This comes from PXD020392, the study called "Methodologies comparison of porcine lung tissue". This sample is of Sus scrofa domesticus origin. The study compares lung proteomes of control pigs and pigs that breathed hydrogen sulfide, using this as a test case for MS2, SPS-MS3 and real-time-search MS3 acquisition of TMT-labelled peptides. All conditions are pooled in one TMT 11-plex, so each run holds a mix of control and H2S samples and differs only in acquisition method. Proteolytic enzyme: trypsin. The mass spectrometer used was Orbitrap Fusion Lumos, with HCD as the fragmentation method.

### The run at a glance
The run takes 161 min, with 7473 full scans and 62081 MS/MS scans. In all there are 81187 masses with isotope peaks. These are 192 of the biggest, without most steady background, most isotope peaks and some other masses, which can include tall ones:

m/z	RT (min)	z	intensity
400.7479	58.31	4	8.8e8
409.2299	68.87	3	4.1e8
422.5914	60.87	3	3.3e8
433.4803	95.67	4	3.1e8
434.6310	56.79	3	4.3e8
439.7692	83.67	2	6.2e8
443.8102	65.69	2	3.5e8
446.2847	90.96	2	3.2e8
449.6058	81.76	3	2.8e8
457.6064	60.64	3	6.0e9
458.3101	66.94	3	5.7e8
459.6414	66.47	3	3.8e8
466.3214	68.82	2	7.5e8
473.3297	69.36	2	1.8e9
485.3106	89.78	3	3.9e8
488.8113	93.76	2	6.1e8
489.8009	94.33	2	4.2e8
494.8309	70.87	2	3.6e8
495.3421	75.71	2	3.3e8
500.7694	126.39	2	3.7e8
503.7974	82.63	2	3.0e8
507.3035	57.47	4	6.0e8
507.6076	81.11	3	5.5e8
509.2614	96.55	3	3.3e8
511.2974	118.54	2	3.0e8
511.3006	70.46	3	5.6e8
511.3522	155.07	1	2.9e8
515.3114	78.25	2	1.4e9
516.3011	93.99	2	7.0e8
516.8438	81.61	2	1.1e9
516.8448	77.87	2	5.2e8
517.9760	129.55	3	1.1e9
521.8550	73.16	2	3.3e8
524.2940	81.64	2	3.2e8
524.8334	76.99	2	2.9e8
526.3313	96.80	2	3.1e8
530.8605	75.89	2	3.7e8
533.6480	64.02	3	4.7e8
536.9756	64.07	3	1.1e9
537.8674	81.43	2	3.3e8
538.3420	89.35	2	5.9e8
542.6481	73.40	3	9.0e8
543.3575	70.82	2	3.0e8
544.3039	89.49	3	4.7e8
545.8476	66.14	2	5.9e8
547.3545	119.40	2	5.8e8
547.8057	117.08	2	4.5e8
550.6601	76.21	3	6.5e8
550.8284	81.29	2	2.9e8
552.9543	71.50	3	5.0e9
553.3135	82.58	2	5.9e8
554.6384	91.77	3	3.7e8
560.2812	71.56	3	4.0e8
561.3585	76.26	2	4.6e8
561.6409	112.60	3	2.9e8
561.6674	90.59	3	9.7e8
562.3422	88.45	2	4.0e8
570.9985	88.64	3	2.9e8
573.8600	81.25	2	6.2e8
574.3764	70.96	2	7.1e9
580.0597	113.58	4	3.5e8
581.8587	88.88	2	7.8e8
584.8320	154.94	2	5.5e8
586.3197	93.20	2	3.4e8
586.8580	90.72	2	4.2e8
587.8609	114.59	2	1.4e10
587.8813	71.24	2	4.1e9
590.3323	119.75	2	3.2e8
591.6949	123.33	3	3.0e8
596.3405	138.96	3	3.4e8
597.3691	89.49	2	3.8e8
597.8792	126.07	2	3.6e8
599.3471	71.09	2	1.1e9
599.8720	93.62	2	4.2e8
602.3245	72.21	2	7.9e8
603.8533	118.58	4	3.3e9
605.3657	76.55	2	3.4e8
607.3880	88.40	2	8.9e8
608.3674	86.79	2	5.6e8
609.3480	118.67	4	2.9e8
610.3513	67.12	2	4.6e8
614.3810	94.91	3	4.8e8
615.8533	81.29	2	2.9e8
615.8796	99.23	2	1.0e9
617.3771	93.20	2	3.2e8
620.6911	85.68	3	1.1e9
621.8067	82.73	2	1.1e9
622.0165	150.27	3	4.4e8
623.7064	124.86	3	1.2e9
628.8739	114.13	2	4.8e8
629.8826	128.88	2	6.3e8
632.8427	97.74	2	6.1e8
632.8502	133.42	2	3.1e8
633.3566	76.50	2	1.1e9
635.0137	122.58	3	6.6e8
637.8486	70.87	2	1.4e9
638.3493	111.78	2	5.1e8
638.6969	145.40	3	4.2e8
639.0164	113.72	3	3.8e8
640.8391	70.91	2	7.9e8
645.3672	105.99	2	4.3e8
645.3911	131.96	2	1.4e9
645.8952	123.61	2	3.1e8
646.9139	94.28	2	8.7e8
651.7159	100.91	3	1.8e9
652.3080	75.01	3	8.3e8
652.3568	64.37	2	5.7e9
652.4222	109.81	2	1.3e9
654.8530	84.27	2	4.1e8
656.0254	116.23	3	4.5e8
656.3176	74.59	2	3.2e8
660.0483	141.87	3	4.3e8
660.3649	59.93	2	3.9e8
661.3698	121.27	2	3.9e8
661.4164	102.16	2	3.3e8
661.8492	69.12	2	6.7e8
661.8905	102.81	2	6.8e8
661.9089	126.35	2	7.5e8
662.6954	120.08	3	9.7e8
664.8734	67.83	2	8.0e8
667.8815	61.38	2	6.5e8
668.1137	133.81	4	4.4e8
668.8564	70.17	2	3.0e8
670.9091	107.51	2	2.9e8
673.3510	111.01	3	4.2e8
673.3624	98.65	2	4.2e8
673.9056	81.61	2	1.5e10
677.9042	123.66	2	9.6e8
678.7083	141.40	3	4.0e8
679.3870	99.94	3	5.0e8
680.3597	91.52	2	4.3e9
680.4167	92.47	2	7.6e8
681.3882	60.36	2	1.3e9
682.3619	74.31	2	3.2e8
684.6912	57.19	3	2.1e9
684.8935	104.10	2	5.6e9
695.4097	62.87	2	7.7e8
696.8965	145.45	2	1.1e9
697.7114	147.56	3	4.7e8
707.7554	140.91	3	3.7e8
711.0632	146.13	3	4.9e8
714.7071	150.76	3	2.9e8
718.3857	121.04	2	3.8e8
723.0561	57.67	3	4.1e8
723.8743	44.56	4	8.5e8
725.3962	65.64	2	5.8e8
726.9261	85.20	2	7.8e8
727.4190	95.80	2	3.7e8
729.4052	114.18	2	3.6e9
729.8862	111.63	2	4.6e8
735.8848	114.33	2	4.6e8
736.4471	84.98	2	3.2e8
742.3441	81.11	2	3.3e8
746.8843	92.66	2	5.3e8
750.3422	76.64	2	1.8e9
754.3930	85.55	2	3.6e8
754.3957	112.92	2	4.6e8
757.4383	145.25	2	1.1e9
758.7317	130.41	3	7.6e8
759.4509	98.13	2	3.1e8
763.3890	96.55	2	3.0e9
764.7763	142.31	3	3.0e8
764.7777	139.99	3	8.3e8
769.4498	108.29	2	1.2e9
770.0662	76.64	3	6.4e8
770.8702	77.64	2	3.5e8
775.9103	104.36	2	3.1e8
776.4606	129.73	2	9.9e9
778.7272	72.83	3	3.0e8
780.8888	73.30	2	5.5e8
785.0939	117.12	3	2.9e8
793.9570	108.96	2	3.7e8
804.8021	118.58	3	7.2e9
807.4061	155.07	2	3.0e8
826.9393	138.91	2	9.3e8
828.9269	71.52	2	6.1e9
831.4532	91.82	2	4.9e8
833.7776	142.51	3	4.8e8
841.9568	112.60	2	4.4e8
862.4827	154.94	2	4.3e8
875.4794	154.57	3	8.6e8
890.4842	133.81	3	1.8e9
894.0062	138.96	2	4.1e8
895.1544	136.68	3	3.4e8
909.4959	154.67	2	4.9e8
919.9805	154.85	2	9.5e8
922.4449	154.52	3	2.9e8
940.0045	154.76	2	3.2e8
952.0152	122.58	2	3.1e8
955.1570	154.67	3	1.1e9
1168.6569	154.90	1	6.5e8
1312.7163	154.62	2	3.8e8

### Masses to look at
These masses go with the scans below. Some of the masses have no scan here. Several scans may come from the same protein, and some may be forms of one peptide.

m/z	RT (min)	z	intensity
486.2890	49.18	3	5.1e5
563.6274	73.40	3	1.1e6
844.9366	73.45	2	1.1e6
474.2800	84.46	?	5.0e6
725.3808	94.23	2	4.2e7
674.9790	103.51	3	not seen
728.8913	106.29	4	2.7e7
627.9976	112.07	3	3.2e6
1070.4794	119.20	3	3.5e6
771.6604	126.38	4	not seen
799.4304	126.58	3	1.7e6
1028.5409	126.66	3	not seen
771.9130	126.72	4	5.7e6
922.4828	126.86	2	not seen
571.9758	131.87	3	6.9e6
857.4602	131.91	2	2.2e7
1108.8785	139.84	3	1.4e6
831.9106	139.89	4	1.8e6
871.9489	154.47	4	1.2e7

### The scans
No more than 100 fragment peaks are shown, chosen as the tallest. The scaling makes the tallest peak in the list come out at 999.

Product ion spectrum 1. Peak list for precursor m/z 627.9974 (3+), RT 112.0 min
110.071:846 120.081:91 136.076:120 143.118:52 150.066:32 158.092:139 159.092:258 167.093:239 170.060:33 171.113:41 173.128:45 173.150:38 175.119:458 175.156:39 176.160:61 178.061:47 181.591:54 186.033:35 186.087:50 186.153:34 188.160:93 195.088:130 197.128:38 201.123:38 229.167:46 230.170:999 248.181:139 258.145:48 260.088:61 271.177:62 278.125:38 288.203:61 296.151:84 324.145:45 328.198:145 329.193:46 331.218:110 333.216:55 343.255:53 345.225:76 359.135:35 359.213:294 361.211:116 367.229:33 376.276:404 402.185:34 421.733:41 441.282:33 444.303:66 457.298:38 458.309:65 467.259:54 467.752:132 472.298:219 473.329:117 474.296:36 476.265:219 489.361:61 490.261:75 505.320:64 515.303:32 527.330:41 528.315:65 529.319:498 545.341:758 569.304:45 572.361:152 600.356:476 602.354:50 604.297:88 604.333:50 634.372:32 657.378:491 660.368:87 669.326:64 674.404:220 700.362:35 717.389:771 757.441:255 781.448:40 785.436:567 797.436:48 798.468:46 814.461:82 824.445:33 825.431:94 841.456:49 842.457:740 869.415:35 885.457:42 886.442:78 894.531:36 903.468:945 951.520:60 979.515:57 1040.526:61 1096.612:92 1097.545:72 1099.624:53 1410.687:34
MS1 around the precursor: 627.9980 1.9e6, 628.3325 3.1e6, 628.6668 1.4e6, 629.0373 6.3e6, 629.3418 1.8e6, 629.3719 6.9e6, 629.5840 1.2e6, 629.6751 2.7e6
Match: [TMT6plex]-ELGAGQGHWGDSLGLR
Estimated confidence: 99%
Close rivals: none
Source protein: Tankyrase 1-binding protein C-terminal domain-containing protein (A0A8D1FDF7)
Peak labels: cleaved tag 230.17; y8 903.47; imm(H) 110.07; y7 717.39; y5 545.34; b7 842.46; b6 785.44; b3 529.32; b5 657.38; b4 600.36; y1 175.12; b1 359.21; imm(W) 159.09; a6 757.44; GH-CO internal 167.09; b2 472.30; a4 572.36; y3-NH3 328.20; y1-NH3 158.09; GH internal 195.09; a1 331.22; b7-NH3 825.43; y11-H2O^2 604.30; y6 660.37; HW-CO internal 296.15; a7 814.46; y8-NH3 886.44; y3 345.23; b8^2 490.26; y10 1097.55; a2 444.30; y5-NH3 528.32; y4 458.31; b11^2 669.33; y2-NH3 271.18; y2 288.20; GDS internal 260.09; y9 1040.53; a8 951.52; b8 979.52; LG-CO internal 143.12; GQ internal 186.09; SLG internal 258.15; SL-CO internal 173.13; HW internal 324.15; y8-H2O 885.46; LG internal 171.11; y5-H2O 527.33; SL internal 201.12; y7-NH3 700.36; WGD internal 359.14; y14 1410.69; b7-H2O 824.45; y4-NH3 441.28

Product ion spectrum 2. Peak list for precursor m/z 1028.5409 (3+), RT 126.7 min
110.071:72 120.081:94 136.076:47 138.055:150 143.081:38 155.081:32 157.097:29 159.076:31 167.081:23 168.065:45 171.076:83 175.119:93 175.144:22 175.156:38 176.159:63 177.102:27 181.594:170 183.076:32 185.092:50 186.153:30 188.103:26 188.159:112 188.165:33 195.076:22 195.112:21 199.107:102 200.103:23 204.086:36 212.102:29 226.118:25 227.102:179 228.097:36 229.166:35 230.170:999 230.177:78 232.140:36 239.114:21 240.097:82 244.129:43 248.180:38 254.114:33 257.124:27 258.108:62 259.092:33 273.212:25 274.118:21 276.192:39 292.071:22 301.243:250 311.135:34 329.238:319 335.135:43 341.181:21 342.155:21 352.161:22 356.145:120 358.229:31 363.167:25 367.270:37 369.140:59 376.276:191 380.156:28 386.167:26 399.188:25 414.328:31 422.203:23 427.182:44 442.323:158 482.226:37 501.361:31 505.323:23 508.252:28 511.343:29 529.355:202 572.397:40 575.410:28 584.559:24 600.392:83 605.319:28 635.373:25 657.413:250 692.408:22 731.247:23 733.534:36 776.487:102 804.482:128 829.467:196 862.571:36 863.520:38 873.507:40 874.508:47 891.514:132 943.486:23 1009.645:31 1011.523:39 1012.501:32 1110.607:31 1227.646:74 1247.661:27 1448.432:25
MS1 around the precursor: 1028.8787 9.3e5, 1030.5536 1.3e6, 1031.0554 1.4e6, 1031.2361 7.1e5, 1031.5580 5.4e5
Match: [TMT6plex]-VLSAGFSPEEAQQQDEEFEK[TMT6plex]K[TMT6plex]
Estimated confidence: 99%
Close rivals: none
Source protein: Tankyrase 1-binding protein C-terminal domain-containing protein (A0A8D1FDF7)
Peak labels: cleaved tag 230.17; b1 329.24; a1 301.24; b5 657.41; b3 529.36; y1 376.28; b2 442.32; b7 891.51; b6 804.48; PEE internal 356.15; a6 776.49; imm(F) 120.08; b4 600.39; PEEA internal 427.18; b7-H2O 873.51; a4 572.40; a7 863.52; y2^2 367.27; y2 733.53; y3 862.57; y4 1009.65; a2 414.33; a3 501.36; b3-H2O 511.34; SAGF internal 363.17; y4^2 505.32

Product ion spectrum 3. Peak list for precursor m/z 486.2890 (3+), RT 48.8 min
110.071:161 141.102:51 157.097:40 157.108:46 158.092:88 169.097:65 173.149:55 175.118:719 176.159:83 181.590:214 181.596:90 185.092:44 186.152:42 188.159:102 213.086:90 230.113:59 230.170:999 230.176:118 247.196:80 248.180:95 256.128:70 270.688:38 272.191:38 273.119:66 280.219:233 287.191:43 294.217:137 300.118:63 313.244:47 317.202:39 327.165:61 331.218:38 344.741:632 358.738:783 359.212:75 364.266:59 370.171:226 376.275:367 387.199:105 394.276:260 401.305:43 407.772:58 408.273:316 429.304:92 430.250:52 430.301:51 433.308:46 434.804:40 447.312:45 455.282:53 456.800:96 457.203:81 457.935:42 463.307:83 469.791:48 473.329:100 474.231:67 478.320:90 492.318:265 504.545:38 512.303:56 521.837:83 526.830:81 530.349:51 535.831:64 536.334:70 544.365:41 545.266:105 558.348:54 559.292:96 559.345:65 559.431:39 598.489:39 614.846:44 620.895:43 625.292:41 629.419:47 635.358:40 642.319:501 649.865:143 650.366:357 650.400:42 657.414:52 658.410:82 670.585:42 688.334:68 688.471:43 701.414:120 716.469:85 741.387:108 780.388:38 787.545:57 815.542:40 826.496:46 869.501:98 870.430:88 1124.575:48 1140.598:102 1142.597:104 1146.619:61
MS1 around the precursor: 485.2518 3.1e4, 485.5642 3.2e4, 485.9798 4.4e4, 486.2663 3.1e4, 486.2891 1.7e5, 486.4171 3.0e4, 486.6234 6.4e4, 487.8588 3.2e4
Match: [TMT6plex]-K[TMT6plex]EVPASPDR
Estimated confidence: 99%
Close rivals: none
Source protein: Tankyrase 1-binding protein C-terminal domain-containing protein (A0A8D1FDF7)
Peak labels: cleaved tag 230.17; b2^2 358.74; y1 175.12; y6 642.32; b3^2 408.27; b5^2 492.32; y3-NH3 370.17; b1^2 294.22; y7 741.39; y3 387.20; y5 545.27; b4^2 456.80; y1-NH3 158.09; y8 870.43; b2 716.47; b6-H2O^2 526.83; y4-NH3 457.20; PAS internal 256.13; b6^2 13C 536.33; y4 474.23; y2-NH3 273.12; b6^2 535.83; SPD internal 300.12; a3 787.55; y1-H2O 157.11; a2 688.47; y6-NH3 625.29; b3 815.54; a1 559.43

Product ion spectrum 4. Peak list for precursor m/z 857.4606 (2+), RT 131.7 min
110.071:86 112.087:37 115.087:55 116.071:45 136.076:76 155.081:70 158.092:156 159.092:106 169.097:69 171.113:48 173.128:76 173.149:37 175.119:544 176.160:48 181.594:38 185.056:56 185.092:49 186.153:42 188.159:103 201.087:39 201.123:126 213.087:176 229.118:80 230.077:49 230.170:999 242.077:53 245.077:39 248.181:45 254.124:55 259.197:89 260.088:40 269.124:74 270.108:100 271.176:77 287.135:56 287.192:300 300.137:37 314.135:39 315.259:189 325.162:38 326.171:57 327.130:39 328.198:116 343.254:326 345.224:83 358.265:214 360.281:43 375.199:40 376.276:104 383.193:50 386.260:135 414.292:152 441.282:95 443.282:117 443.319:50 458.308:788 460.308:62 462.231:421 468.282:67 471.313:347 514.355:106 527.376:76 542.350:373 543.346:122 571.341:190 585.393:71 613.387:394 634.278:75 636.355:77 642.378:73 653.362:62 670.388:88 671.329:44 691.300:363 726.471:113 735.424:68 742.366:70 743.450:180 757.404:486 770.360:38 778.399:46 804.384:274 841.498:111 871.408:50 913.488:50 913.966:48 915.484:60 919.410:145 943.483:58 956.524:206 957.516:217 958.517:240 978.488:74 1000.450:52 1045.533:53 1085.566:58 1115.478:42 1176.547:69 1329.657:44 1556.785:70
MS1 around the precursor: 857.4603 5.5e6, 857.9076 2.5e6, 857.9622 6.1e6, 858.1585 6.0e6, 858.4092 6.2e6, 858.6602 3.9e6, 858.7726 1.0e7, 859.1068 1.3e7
Match: [TMT6plex]-GVGQADWTPDLGLR
Estimated confidence: 99%
Close rivals: none
Source protein: Tankyrase 1-binding protein C-terminal domain-containing protein (A0A8D1FDF7)
Peak labels: cleaved tag 230.17; y4 458.31; y1 175.12; b6 757.40; b1 287.19; y8 13C 958.52; y8 957.52; a2 358.27; b4 571.34; y1-NH3 158.09; b2 386.26; a4 543.35; b3 443.28; y3-NH3 328.20; imm(W) 159.09; y4-NH3 441.28; a1 259.20; y6 670.39; y3 345.22; y2-NH3 271.18; b5 642.38; y6-NH3 653.36; a7 915.48; b7 943.48; PDL internal 326.17; PDLG internal 383.19; TPD internal 314.14; imm(R-NH3) 112.09

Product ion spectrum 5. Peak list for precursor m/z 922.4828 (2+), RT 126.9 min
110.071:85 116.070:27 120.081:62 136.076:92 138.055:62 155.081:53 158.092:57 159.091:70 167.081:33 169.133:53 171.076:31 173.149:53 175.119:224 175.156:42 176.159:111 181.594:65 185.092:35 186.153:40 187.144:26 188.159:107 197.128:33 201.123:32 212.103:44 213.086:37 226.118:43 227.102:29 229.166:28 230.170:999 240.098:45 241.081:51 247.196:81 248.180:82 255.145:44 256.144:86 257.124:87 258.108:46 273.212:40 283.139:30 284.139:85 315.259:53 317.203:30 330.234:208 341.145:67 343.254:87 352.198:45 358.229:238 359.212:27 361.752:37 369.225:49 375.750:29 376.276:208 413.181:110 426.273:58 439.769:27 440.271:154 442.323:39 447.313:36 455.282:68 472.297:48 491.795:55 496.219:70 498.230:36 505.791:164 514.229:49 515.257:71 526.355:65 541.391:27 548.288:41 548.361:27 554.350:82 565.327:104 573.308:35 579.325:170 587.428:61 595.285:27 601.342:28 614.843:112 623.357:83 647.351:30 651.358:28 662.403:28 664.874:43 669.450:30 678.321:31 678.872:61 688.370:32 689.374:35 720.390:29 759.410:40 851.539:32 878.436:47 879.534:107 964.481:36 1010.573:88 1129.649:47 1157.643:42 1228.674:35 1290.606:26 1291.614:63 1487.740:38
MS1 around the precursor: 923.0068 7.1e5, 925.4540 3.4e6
Match: [TMT6plex]-QPVPWETVYPGADR
Estimated confidence: 75%
Close rivals: anything else, 25%
Source protein: Mitogen-activated protein kinase (MAPK7, A0A4X1T068), if the peptide is right
Peak labels: cleaved tag 230.17; b1 358.23; y1 175.12; a1 330.23; imm(Y) 136.08; b3 554.35; y5 515.26; imm(W) 159.09; b2 455.28; a3 526.36; y1-NH3 158.09; y8 878.44; y5-NH3 498.23; y6 678.32; y11 1290.61

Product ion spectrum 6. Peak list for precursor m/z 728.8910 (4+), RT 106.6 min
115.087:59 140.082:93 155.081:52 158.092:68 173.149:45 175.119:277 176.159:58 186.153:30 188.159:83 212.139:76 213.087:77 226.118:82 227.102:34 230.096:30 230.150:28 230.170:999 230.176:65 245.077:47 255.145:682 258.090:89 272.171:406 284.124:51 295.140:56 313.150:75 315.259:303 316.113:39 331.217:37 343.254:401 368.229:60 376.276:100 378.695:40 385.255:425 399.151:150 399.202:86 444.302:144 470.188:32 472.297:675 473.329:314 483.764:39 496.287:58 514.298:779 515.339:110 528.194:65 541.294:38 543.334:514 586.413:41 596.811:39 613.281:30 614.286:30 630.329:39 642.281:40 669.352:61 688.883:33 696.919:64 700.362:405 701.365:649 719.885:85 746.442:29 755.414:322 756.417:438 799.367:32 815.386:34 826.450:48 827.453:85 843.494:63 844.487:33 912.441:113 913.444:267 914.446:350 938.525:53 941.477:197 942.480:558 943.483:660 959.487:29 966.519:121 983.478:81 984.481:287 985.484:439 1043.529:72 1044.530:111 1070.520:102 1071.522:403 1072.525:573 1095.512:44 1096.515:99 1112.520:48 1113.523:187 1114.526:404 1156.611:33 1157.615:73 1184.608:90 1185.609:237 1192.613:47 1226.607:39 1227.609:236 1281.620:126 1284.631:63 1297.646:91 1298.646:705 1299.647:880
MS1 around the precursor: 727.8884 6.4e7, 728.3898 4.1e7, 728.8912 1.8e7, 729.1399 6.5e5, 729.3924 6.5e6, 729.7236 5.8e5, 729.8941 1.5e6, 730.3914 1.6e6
Match: [TMT6plex]-SSHQSPLPEPQSPGVPGASPC[Carbamidomethyl]LPK[TMT6plex]
Estimated confidence: 90%
Close rivals: none
Source protein: Tankyrase 1-binding protein C-terminal domain-containing protein (A0A8D1FDF7)
Peak labels: cleaved tag 230.17; b11-H2O^2 700.36; y2 473.33; b7 966.52; y1 376.28; y5 843.49; b4 669.35; a7 938.53; b9 1192.61; y3 586.41; b5^2 378.70; b7^2 483.76; b9^2 596.81; b3 541.29; y4 746.44
Likely interfering peptide: [TMT6plex]-LEAPDADELPR (2+), giving y1 175.12; y2 272.17; y3 385.26; b2 472.30; y4 514.30; b3 543.33; b5 755.41; y7 815.39; b6 826.45; y8 912.44; b7 941.48; y9 983.48; b8 1070.52; y10 1112.52

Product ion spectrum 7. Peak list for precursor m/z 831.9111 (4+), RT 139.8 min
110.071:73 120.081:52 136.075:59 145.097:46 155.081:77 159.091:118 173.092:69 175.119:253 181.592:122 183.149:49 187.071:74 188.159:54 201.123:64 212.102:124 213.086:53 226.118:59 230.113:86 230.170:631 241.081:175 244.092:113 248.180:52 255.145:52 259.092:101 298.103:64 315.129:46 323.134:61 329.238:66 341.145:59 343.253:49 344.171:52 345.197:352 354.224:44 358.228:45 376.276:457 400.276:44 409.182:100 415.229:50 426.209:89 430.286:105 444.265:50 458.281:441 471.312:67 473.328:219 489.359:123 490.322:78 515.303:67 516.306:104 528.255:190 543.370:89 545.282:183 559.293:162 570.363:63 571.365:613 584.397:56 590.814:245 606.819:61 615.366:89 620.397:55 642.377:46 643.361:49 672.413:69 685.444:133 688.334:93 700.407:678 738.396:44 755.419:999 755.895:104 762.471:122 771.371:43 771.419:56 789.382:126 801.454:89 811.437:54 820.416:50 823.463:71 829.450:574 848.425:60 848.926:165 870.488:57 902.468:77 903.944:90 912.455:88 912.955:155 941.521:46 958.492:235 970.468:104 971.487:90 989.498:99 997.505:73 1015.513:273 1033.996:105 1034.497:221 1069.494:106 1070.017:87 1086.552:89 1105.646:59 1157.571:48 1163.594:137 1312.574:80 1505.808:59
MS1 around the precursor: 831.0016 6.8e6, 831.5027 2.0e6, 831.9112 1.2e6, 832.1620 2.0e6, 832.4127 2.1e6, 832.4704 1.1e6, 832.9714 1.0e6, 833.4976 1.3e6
Match: [TMT6plex]-DLLEEEGATAGADQGESLEPGRDPLPSWR
Estimated confidence: 99%
Close rivals: none
Source protein: Tankyrase 1-binding protein C-terminal domain-containing protein (A0A8D1FDF7)
Peak labels: y6 755.42; b4 700.41; cleaved tag 230.17; b3 571.37; b5 829.45; b2 458.28; b1 345.20; b7 1015.51; y1 175.12; y10^2 590.81; b6 958.49; y19^2 13C 1034.50; y4-NH3 528.26; y4 545.28; EE-H2O internal 241.08; y16^2 13C 912.96; y10-NH3 1163.59; GAT-H2O internal 212.10; imm(W) 159.09; DQ internal 244.09; y19^2 1034.00; a2 430.29; EE internal 259.09; y16-NH3^2 903.94; a3 543.37; b8 1086.55; a5 801.45; PGRD internal 426.21; y16^2 912.46; GAT internal 230.11; PG internal 155.08; EG internal 187.07; b7-H2O 997.51; a4 672.41; AT internal 173.09; SL internal 201.12; y15^2 848.43; b5-H2O 811.44; DP internal 213.09; y2-NH3 344.17; AT-CO internal 145.10; ADQ internal 315.13; y6-NH3 738.40

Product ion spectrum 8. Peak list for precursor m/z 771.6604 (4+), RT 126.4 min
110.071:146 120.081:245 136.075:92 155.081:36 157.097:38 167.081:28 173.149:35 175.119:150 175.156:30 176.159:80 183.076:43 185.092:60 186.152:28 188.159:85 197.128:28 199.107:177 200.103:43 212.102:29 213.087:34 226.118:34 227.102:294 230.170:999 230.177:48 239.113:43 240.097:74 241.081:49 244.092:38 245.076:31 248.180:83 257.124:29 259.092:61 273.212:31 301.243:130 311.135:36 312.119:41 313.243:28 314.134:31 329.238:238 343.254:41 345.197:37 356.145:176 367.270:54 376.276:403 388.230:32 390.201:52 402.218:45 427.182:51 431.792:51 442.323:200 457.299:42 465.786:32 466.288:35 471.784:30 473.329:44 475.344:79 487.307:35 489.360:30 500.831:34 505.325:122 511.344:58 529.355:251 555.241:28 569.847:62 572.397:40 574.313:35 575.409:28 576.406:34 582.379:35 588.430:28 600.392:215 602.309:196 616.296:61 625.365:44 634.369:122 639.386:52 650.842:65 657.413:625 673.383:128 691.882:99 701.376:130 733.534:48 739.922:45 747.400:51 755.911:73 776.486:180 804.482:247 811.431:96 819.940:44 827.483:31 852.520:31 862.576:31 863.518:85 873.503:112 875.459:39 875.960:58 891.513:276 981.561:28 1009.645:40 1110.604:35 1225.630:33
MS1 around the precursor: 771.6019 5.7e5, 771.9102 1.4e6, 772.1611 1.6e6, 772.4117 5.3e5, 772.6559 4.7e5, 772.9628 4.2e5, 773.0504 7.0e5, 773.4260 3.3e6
The same neutral mass as scan 2, at another charge and at about the same time. The peaks in common include that scan's b6, b7, y1, y2, y2^2, y3, y4 and y4^2.
Match: [TMT6plex]-VLSAGFSPEEAQQQDEEFEK[TMT6plex]K[TMT6plex]
Estimated confidence: 99%
Close rivals: none
Source protein: Tankyrase 1-binding protein C-terminal domain-containing protein (A0A8D1FDF7)
Peak labels: cleaved tag 230.17; b5 657.41; y1 376.28; PE internal 227.10; b7 891.51; b3 529.36; b6 804.48; imm(F) 120.08; b1 329.24; b4 600.39; b2 442.32; a6 776.49; PE-CO internal 199.11; PEE internal 356.15; a1 301.24; y6^2 634.37; y4^2 505.33; b7-H2O 873.50; y7^2 691.88; y9-NH3^2 811.43; a7 863.52; y8^2 755.91; y5^2 569.85; EE internal 259.09; SP internal 185.09; y10-NH3^2 13C 875.96; b3-H2O 511.34; y2^2 367.27; PEEA internal 427.18; y3^2 431.79; y8-NH3^2 747.40; EE-H2O internal 241.08; y2 733.53; y6-H2O^2 625.37; y9^2 819.94; AQ internal 200.10; y4 1009.65; a4 572.40; y10-NH3^2 875.46; SP-CO internal 157.10; QD internal 244.09; EK[TMT6plex] internal 487.31; b4-H2O 582.38; y3 862.58; SPE internal 314.13; DE internal 245.08; QQ internal 257.12; SP-H2O internal 167.08; PEEAQ internal 555.24

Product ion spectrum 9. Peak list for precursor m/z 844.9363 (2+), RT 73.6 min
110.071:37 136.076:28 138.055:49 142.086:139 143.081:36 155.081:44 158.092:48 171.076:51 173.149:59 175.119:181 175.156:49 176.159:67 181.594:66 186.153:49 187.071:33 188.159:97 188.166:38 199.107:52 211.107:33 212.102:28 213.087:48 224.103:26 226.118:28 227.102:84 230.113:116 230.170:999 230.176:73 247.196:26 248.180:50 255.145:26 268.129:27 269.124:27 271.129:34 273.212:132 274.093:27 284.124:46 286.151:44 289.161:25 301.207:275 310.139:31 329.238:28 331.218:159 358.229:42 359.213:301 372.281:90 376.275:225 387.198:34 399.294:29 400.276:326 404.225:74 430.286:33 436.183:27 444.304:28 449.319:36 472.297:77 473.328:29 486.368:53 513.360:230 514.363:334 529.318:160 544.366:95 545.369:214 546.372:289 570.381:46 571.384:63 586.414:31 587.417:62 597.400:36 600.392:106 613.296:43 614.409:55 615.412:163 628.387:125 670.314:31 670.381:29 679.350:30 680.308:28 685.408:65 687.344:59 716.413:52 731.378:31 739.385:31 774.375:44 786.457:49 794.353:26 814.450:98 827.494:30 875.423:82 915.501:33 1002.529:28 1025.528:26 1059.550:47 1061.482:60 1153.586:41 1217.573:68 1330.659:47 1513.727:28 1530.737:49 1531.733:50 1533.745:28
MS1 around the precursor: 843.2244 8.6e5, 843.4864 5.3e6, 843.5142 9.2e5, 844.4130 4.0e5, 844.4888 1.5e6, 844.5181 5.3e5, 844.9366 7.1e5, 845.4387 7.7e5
Match: [TMT6plex]-ELGVGETSGPETQR
Estimated confidence: 99%
Close rivals: none
Source protein: Tankyrase 1-binding protein C-terminal domain-containing protein (A0A8D1FDF7)
Peak labels: cleaved tag 230.17; b1 359.21; y1 175.12; b3 529.32; a1 331.22; b4 628.39; a4 600.39; b6 814.45; y8 875.42; b2 472.30; y3 404.23; y12 1217.57; b5 685.41; y10 1061.48; y6 687.34; a6 786.46; y1-NH3 158.09; y13 1330.66; b9 1059.55; GPE internal 284.12; y7 774.38; y2-NH3 286.15; y5-NH3 613.30; y3-NH3 387.20; b7 915.50; y6-NH3 670.31; a2 444.30; b8 1002.53

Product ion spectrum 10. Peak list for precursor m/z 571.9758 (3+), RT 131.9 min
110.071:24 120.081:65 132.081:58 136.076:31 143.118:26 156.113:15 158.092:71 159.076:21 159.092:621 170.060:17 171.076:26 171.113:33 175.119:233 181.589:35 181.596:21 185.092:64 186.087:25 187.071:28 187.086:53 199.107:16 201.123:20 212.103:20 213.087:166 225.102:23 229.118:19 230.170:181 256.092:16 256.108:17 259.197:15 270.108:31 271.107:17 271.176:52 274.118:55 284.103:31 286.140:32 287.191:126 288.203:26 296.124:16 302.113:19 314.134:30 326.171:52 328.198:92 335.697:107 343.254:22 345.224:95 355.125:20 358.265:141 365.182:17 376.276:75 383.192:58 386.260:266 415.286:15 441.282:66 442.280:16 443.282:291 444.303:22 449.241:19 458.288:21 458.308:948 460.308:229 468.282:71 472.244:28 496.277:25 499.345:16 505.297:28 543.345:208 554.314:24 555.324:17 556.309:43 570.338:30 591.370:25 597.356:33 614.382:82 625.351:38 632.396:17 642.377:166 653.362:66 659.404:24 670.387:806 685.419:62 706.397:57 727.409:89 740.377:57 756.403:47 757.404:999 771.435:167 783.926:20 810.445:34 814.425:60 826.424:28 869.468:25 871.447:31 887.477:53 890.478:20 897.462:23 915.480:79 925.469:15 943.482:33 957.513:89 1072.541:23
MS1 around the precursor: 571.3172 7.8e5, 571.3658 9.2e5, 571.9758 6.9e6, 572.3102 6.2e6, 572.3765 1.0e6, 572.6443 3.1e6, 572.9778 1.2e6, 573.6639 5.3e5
The same neutral mass as scan 4, at another charge and at about the same time. Recurring here: that scan's b5, b6, b7, y1, y3, y4, y6 and y8.
Match: [TMT6plex]-GVGQADWTPDLGLR
Estimated confidence: 99%
Close rivals: none
Source protein: Tankyrase 1-binding protein C-terminal domain-containing protein (A0A8D1FDF7)
Peak labels: b6 757.40; y4 458.31; y6 670.39; imm(W) 159.09; b3 443.28; b2 386.26; y1 175.12; cleaved tag 230.17; y7 771.44; b5 642.38; PD internal 213.09; a2 358.27; b1 287.19; y6^2 335.70; y3 345.22; y3-NH3 328.20; y8 957.51; a5 614.38; y1-NH3 158.09; y6-NH3 653.36; y4-NH3 441.28; PD-CO internal 185.09; PDLG internal 383.19; b6-NH3 740.38; DW-CO internal 274.12; PDL internal 326.17; y2-NH3 271.18; y5-NH3 556.31; b5-NH3 625.35; LG internal 171.11; b7 943.48; DLG internal 286.14; TPD internal 314.13; AD internal 187.07; y2 288.20; LG-CO internal 143.12; PDLGL internal 496.28; GQ internal 186.09; b4-NH3 554.31; y9 1072.54; AD-CO internal 159.08; DL-CO internal 201.12; DW internal 302.11; DL internal 229.12; y5-H2O 555.32; TP internal 199.11; TPD-H2O internal 296.12; a1 259.20; a3 415.29; b7-H2O 925.47

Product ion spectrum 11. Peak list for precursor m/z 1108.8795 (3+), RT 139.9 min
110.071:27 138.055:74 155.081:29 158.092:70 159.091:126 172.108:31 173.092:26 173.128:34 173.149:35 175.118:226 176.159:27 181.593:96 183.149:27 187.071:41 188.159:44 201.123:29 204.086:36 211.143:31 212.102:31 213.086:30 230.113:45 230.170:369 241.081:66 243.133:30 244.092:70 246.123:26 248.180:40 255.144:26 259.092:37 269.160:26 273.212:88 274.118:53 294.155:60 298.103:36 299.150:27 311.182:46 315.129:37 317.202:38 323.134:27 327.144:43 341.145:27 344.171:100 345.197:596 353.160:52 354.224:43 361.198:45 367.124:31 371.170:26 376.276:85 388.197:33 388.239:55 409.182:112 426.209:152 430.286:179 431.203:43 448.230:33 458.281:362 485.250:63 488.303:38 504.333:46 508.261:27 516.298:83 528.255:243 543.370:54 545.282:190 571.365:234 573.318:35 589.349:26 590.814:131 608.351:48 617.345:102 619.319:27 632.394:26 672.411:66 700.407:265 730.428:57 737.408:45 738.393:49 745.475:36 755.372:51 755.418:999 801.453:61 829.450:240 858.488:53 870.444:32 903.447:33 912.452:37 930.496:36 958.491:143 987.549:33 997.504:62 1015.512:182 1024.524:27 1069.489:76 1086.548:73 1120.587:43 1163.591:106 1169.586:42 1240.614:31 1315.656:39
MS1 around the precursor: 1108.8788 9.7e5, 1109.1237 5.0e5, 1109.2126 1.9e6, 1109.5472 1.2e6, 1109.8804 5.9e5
The same neutral mass as scan 7, at another charge and at about the same time. Recurring here: scan 7's b6, b7, b8, y1, y4, y6, y10^2 and y16^2.
Match: [TMT6plex]-DLLEEEGATAGADQGESLEPGRDPLPSWR
Estimated confidence: 99%
Close rivals: none
Source protein: Tankyrase 1-binding protein C-terminal domain-containing protein (A0A8D1FDF7)
Peak labels: y6 755.42; b1 345.20; cleaved tag 230.17; b2 458.28; b4 700.41; y4-NH3 528.26; b5 829.45; b3 571.37; y1 175.12; y4 545.28; b7 1015.51; a2 430.29; PGRD internal 426.21; b6 958.49; y10^2 590.81; imm(W) 159.09; y10-NH3 1163.59; y2-NH3 344.17; b8 1086.55; y1-NH3 158.09; DQ internal 244.09; a4 672.41; EE-H2O internal 241.08; b7-H2O 997.50; a5 801.45; a3 543.37; SW internal 274.12; PSW-H2O internal 353.16; y6-NH3 738.39; PGR internal 311.18; GAT internal 230.11; y2 361.20; y6-H2O 737.41; y3-NH3 431.20; b9-H2O 1169.59; EG internal 187.07; b11 1315.66; a1 317.20; y16^2 912.45; EE internal 259.09; ADQ internal 315.13; a6 930.50; SL-CO internal 173.13; y3 448.23; y16-H2O^2 903.45; y7 870.44; PL internal 211.14; GAT-H2O internal 212.10; b10-H2O 1240.61; LE internal 243.13; DP internal 213.09; SL internal 201.12; PG internal 155.08; PL-CO internal 183.15; SW-CO internal 246.12; AT internal 173.09; PSW internal 371.17

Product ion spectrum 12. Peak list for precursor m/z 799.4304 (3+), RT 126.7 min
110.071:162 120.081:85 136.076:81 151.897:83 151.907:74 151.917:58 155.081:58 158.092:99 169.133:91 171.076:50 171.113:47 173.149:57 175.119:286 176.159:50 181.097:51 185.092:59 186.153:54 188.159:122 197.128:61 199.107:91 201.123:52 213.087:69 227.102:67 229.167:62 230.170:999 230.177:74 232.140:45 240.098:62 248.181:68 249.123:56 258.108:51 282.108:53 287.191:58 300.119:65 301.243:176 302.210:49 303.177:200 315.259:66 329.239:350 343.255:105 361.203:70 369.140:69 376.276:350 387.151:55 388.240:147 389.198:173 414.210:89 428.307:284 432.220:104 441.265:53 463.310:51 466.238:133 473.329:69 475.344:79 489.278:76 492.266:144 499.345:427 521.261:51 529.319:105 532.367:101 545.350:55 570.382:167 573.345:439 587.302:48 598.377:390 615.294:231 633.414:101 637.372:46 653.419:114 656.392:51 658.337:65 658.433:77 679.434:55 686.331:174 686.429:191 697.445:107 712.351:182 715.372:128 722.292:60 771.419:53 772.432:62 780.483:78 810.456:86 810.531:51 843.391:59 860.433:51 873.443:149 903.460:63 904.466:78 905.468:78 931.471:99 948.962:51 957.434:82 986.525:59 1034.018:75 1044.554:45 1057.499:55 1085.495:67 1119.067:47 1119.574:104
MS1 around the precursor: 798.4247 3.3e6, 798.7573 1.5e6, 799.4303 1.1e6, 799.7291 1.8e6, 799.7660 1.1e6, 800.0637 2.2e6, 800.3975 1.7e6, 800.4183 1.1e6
Match: [TMT6plex]-GTPIPDSSTSLGSGEFTGVK[TMT6plex] isolated at M+1
Estimated confidence: 90%
Close rivals: none
Source protein: Epidermal growth factor receptor substrate 15-like 1 (EPS15L1, A0A8D2BXA4)
Peak labels: cleaved tag 230.17; b4 598.38; y1 376.28; a4 570.38; b2 388.24; y4 633.41; y3 532.37; b6 810.46; imm(F) 120.08; y2 475.34; y5 780.48; b1 287.19
Likely interfering peptide: [TMT6plex]-FDYGMNQPTQLSAPEGGSIR (3+), giving y1 175.12; y5 489.28; b2 492.27; b4 712.35; y7 715.37; b5 843.39; y9 873.44; b6 957.43; y10 986.53; b7 1085.50

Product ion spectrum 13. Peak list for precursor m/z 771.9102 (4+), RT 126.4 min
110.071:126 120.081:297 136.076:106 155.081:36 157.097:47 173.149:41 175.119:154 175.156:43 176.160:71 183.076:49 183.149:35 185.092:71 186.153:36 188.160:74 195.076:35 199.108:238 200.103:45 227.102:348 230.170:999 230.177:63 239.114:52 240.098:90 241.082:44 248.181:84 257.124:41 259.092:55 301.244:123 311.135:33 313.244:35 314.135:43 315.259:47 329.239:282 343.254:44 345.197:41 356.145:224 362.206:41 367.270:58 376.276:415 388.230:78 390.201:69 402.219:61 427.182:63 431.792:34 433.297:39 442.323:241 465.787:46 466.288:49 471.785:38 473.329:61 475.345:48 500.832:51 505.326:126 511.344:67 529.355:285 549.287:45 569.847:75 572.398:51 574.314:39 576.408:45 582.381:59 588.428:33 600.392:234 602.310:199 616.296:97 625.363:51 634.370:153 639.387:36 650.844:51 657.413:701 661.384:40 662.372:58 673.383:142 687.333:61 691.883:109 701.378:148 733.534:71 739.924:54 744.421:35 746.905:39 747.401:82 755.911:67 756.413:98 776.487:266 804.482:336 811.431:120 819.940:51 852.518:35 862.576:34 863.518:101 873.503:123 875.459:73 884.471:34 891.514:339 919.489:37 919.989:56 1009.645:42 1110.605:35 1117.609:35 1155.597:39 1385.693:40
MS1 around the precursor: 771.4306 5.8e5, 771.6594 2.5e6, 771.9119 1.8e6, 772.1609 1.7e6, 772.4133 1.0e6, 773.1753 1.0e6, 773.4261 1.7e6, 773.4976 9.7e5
Match: [TMT6plex]-VLSAGFSPEEAQQQDEEFEK[TMT6plex]K[TMT6plex] isolated at M+1
Estimated confidence: 99%
Close rivals: none
Source protein: Tankyrase 1-binding protein C-terminal domain-containing protein (A0A8D1FDF7)
Peak labels: cleaved tag 230.17; b5 657.41; y1 376.28; PE internal 227.10; b7 891.51; b6 804.48; imm(F) 120.08; b3 529.36; b1 329.24; a6 776.49; b2 442.32; PE-CO internal 199.11; b4 600.39; PEE internal 356.15; y6^2 634.37; y4^2 505.33; a1 301.24; b7-H2O 873.50; y9-NH3^2 811.43; y7^2 691.88; a7 863.52; y8^2 13C 756.41; y8-NH3^2 747.40; y5^2 569.85; y10-NH3^2 875.46; SP internal 185.09; y2 733.53; y8^2 755.91; b3-H2O 511.34; PEEA internal 427.18; b4-H2O 582.38; y2^2 367.27; y11^2 13C 919.99; EE internal 259.09; y6-H2O^2 625.36; a4 572.40; y9^2 819.94; SP-CO internal 157.10; AQ internal 200.10; EE-H2O internal 241.08; SPE internal 314.14; y4 1009.65; QQ internal 257.12; y8-H2O^2 746.91; y11^2 919.49; b9 1117.61; y3 862.58; y3^2 431.79

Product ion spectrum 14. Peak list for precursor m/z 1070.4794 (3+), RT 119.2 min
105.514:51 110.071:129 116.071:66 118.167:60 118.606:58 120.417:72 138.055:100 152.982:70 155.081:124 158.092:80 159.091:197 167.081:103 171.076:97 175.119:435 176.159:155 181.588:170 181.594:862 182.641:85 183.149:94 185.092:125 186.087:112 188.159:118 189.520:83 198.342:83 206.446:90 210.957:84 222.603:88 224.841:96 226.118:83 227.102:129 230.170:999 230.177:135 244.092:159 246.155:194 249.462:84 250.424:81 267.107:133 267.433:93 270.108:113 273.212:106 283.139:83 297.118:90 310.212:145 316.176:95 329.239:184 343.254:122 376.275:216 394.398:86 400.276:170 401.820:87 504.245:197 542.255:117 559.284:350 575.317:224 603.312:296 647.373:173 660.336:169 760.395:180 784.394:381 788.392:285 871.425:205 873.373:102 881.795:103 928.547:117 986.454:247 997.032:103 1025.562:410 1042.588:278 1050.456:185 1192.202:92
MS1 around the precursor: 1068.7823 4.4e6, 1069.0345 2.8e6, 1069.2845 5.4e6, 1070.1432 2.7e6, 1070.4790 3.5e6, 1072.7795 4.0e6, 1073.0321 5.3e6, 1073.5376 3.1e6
Match: [TMT6plex]-GC[Carbamidomethyl]GVGQM[Oxidation]DWTQDAELQDAESPGAPSEAR isolated at M+2
Estimated confidence: 90%
Close rivals: none
Source protein: Tankyrase 1-binding protein C-terminal domain-containing protein (A0A8D1FDF7)
Peak labels: cleaved tag 230.17; y1 175.12; y8 784.39; y5 559.28; b4 603.31; b6 788.39; y19^2 986.45; a4 575.32; y9 871.43; imm(W) 159.09; b3 504.25; y2 246.16; b8 1050.46; a6 760.40; b5 660.34; y5-NH3 542.26; PGA internal 226.12; y1-NH3 158.09

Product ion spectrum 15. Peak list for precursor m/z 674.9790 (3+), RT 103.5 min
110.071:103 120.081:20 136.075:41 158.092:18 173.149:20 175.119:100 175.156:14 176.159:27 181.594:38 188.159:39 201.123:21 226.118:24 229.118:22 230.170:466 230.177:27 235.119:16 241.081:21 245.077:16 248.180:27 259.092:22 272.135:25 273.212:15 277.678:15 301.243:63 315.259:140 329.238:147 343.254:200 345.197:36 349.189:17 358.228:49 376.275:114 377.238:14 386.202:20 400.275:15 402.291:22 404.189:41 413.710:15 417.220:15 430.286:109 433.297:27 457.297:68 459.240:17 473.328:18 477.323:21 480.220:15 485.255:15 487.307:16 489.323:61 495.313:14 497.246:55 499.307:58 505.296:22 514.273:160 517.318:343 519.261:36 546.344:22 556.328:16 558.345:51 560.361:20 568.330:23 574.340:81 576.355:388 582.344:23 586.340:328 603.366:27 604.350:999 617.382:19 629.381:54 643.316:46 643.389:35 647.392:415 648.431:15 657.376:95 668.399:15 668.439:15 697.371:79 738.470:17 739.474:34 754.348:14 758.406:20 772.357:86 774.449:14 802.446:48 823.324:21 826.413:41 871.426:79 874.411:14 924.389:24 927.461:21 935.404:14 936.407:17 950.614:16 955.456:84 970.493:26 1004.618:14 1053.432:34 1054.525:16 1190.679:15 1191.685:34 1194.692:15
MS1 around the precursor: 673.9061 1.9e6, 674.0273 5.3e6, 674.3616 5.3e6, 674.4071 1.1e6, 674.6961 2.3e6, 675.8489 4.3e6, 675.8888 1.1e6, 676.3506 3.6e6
Match: [TMT6plex]-VPS[Phospho]SDEEVVEEPQNR
Estimated confidence: 50%
Close rivals: [TMT6plex]-VPSS[Phospho]DEEVVEEPQNR, 45%
Same sequence; the site is what is uncertain.
Source protein: Tankyrase 1-binding protein C-terminal domain-containing protein (A0A8D1FDF7)
Peak labels (best match): cleaved tag 230.17; y4 514.27; b1 329.24; y1 175.12; y6 772.36; b7-H3PO4 955.46; b5-H3PO4 697.37; y7 871.43; a1 301.24; y4-NH3 497.25; y5 643.32; b6-H3PO4 826.41; b7 1053.43; y8 970.49; y2-NH3 272.14; b6 924.39; b4-H3PO4 582.34; y1-NH3 158.09; b8-H3PO4 1054.53; y3 417.22; b3-H3PO4 495.31; y6-H2O 754.35

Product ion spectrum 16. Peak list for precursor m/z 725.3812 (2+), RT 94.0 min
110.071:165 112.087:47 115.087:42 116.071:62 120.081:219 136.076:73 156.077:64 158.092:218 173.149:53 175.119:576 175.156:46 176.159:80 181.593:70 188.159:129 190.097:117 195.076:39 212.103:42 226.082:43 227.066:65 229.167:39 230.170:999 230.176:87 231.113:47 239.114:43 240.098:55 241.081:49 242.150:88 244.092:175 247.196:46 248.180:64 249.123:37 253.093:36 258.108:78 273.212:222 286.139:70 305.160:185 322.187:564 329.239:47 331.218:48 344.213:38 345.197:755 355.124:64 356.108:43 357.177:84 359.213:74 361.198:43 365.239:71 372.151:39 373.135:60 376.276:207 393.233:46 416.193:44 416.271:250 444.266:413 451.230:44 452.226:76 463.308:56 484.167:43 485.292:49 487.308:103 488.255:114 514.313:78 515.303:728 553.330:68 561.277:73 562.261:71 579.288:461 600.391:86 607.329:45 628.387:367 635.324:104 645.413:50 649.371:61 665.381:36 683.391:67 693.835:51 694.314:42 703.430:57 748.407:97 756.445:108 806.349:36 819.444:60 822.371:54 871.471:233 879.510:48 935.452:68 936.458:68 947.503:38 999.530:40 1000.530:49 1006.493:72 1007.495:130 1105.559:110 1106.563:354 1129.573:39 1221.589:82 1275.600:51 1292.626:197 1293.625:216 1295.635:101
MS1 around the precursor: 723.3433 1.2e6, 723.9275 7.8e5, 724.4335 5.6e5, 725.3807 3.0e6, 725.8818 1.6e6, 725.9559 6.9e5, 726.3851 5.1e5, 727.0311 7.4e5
Match: [TMT6plex]-DVALQDQEFR
Estimated confidence: 99%
Close rivals: none
Source protein: Tankyrase 1-binding protein C-terminal domain-containing protein (A0A8D1FDF7)
Peak labels: cleaved tag 230.17; b1 345.20; b3 515.30; y1 175.12; y2 322.19; y4 579.29; b2 444.27; b4 628.39; a2 416.27; b6 871.47; imm(F) 120.08; y1-NH3 158.09; y2-NH3 305.16; QD internal 244.09; y9 1105.56; b5 756.45; a3 487.31; LQ internal 242.15; a4 600.39; LQD internal 357.18; QE internal 258.11; y4-H2O 561.28; y8 1006.49; y4-NH3 562.26; y7 13C 936.46; y7 935.45; DQE-H2O internal 355.12; DQE internal 373.14; QE-H2O internal 240.10; y6 822.37; b7 13C 1000.53; imm(R-NH3) 112.09; y3 451.23; y5 694.31; b7 999.53; QDQ internal 372.15

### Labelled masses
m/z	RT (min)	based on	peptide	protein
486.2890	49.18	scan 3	[TMT6plex]-K[TMT6plex]EVPASPDR	Tankyrase 1-binding protein C-terminal domain-containing protein (A0A8D1FDF7)
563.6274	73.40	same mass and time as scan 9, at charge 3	[TMT6plex]-ELGVGETSGPETQR	Tankyrase 1-binding protein C-terminal domain-containing protein (A0A8D1FDF7)
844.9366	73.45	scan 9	[TMT6plex]-ELGVGETSGPETQR	Tankyrase 1-binding protein C-terminal domain-containing protein (A0A8D1FDF7)
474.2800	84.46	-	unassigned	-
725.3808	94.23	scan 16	[TMT6plex]-DVALQDQEFR	Tankyrase 1-binding protein C-terminal domain-containing protein (A0A8D1FDF7)
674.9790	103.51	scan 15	[TMT6plex]-VPS[Phospho]SDEEVVEEPQNR (site uncertain)	Tankyrase 1-binding protein C-terminal domain-containing protein (A0A8D1FDF7)
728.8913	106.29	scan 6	[TMT6plex]-SSHQSPLPEPQSPGVPGASPC[Carbamidomethyl]LPK[TMT6plex]	Tankyrase 1-binding protein C-terminal domain-containing protein (A0A8D1FDF7)
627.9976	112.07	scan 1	[TMT6plex]-ELGAGQGHWGDSLGLR	Tankyrase 1-binding protein C-terminal domain-containing protein (A0A8D1FDF7)
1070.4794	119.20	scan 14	[TMT6plex]-GC[Carbamidomethyl]GVGQM[Oxidation]DWTQDAELQDAESPGAPSEAR isolated at M+2	Tankyrase 1-binding protein C-terminal domain-containing protein (A0A8D1FDF7)
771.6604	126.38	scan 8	[TMT6plex]-VLSAGFSPEEAQQQDEEFEK[TMT6plex]K[TMT6plex]	Tankyrase 1-binding protein C-terminal domain-containing protein (A0A8D1FDF7)
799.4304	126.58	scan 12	[TMT6plex]-GTPIPDSSTSLGSGEFTGVK[TMT6plex] isolated at M+1	EPS15L1
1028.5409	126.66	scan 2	[TMT6plex]-VLSAGFSPEEAQQQDEEFEK[TMT6plex]K[TMT6plex]	Tankyrase 1-binding protein C-terminal domain-containing protein (A0A8D1FDF7)
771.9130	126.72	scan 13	[TMT6plex]-VLSAGFSPEEAQQQDEEFEK[TMT6plex]K[TMT6plex] isolated at M+1	Tankyrase 1-binding protein C-terminal domain-containing protein (A0A8D1FDF7)
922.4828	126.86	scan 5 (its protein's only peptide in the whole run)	[TMT6plex]-QPVPWETVYPGADR (uncertain)	MAPK7, if the peptide is right (rests on one peptide)
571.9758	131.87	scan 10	[TMT6plex]-GVGQADWTPDLGLR	Tankyrase 1-binding protein C-terminal domain-containing protein (A0A8D1FDF7)
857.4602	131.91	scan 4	[TMT6plex]-GVGQADWTPDLGLR	Tankyrase 1-binding protein C-terminal domain-containing protein (A0A8D1FDF7)
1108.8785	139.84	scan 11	[TMT6plex]-DLLEEEGATAGADQGESLEPGRDPLPSWR	Tankyrase 1-binding protein C-terminal domain-containing protein (A0A8D1FDF7)
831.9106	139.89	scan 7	[TMT6plex]-DLLEEEGATAGADQGESLEPGRDPLPSWR	Tankyrase 1-binding protein C-terminal domain-containing protein (A0A8D1FDF7)
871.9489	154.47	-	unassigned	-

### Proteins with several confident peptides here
- Scans 1, 2, 3, 4, 6, 7, 8, 9, 10, 11, 13, 14, 15 and 16: 10 peptides of Tankyrase 1-binding protein C-terminal domain-containing protein (A0A8D1FDF7). These scans cover residues 173-181, 310-333, 926-935, 1048-1068, 1342-1355, 1358-1373, 1391-1418, 1453-1466, 1535-1563 and 1740-1754 of its 1848 residues.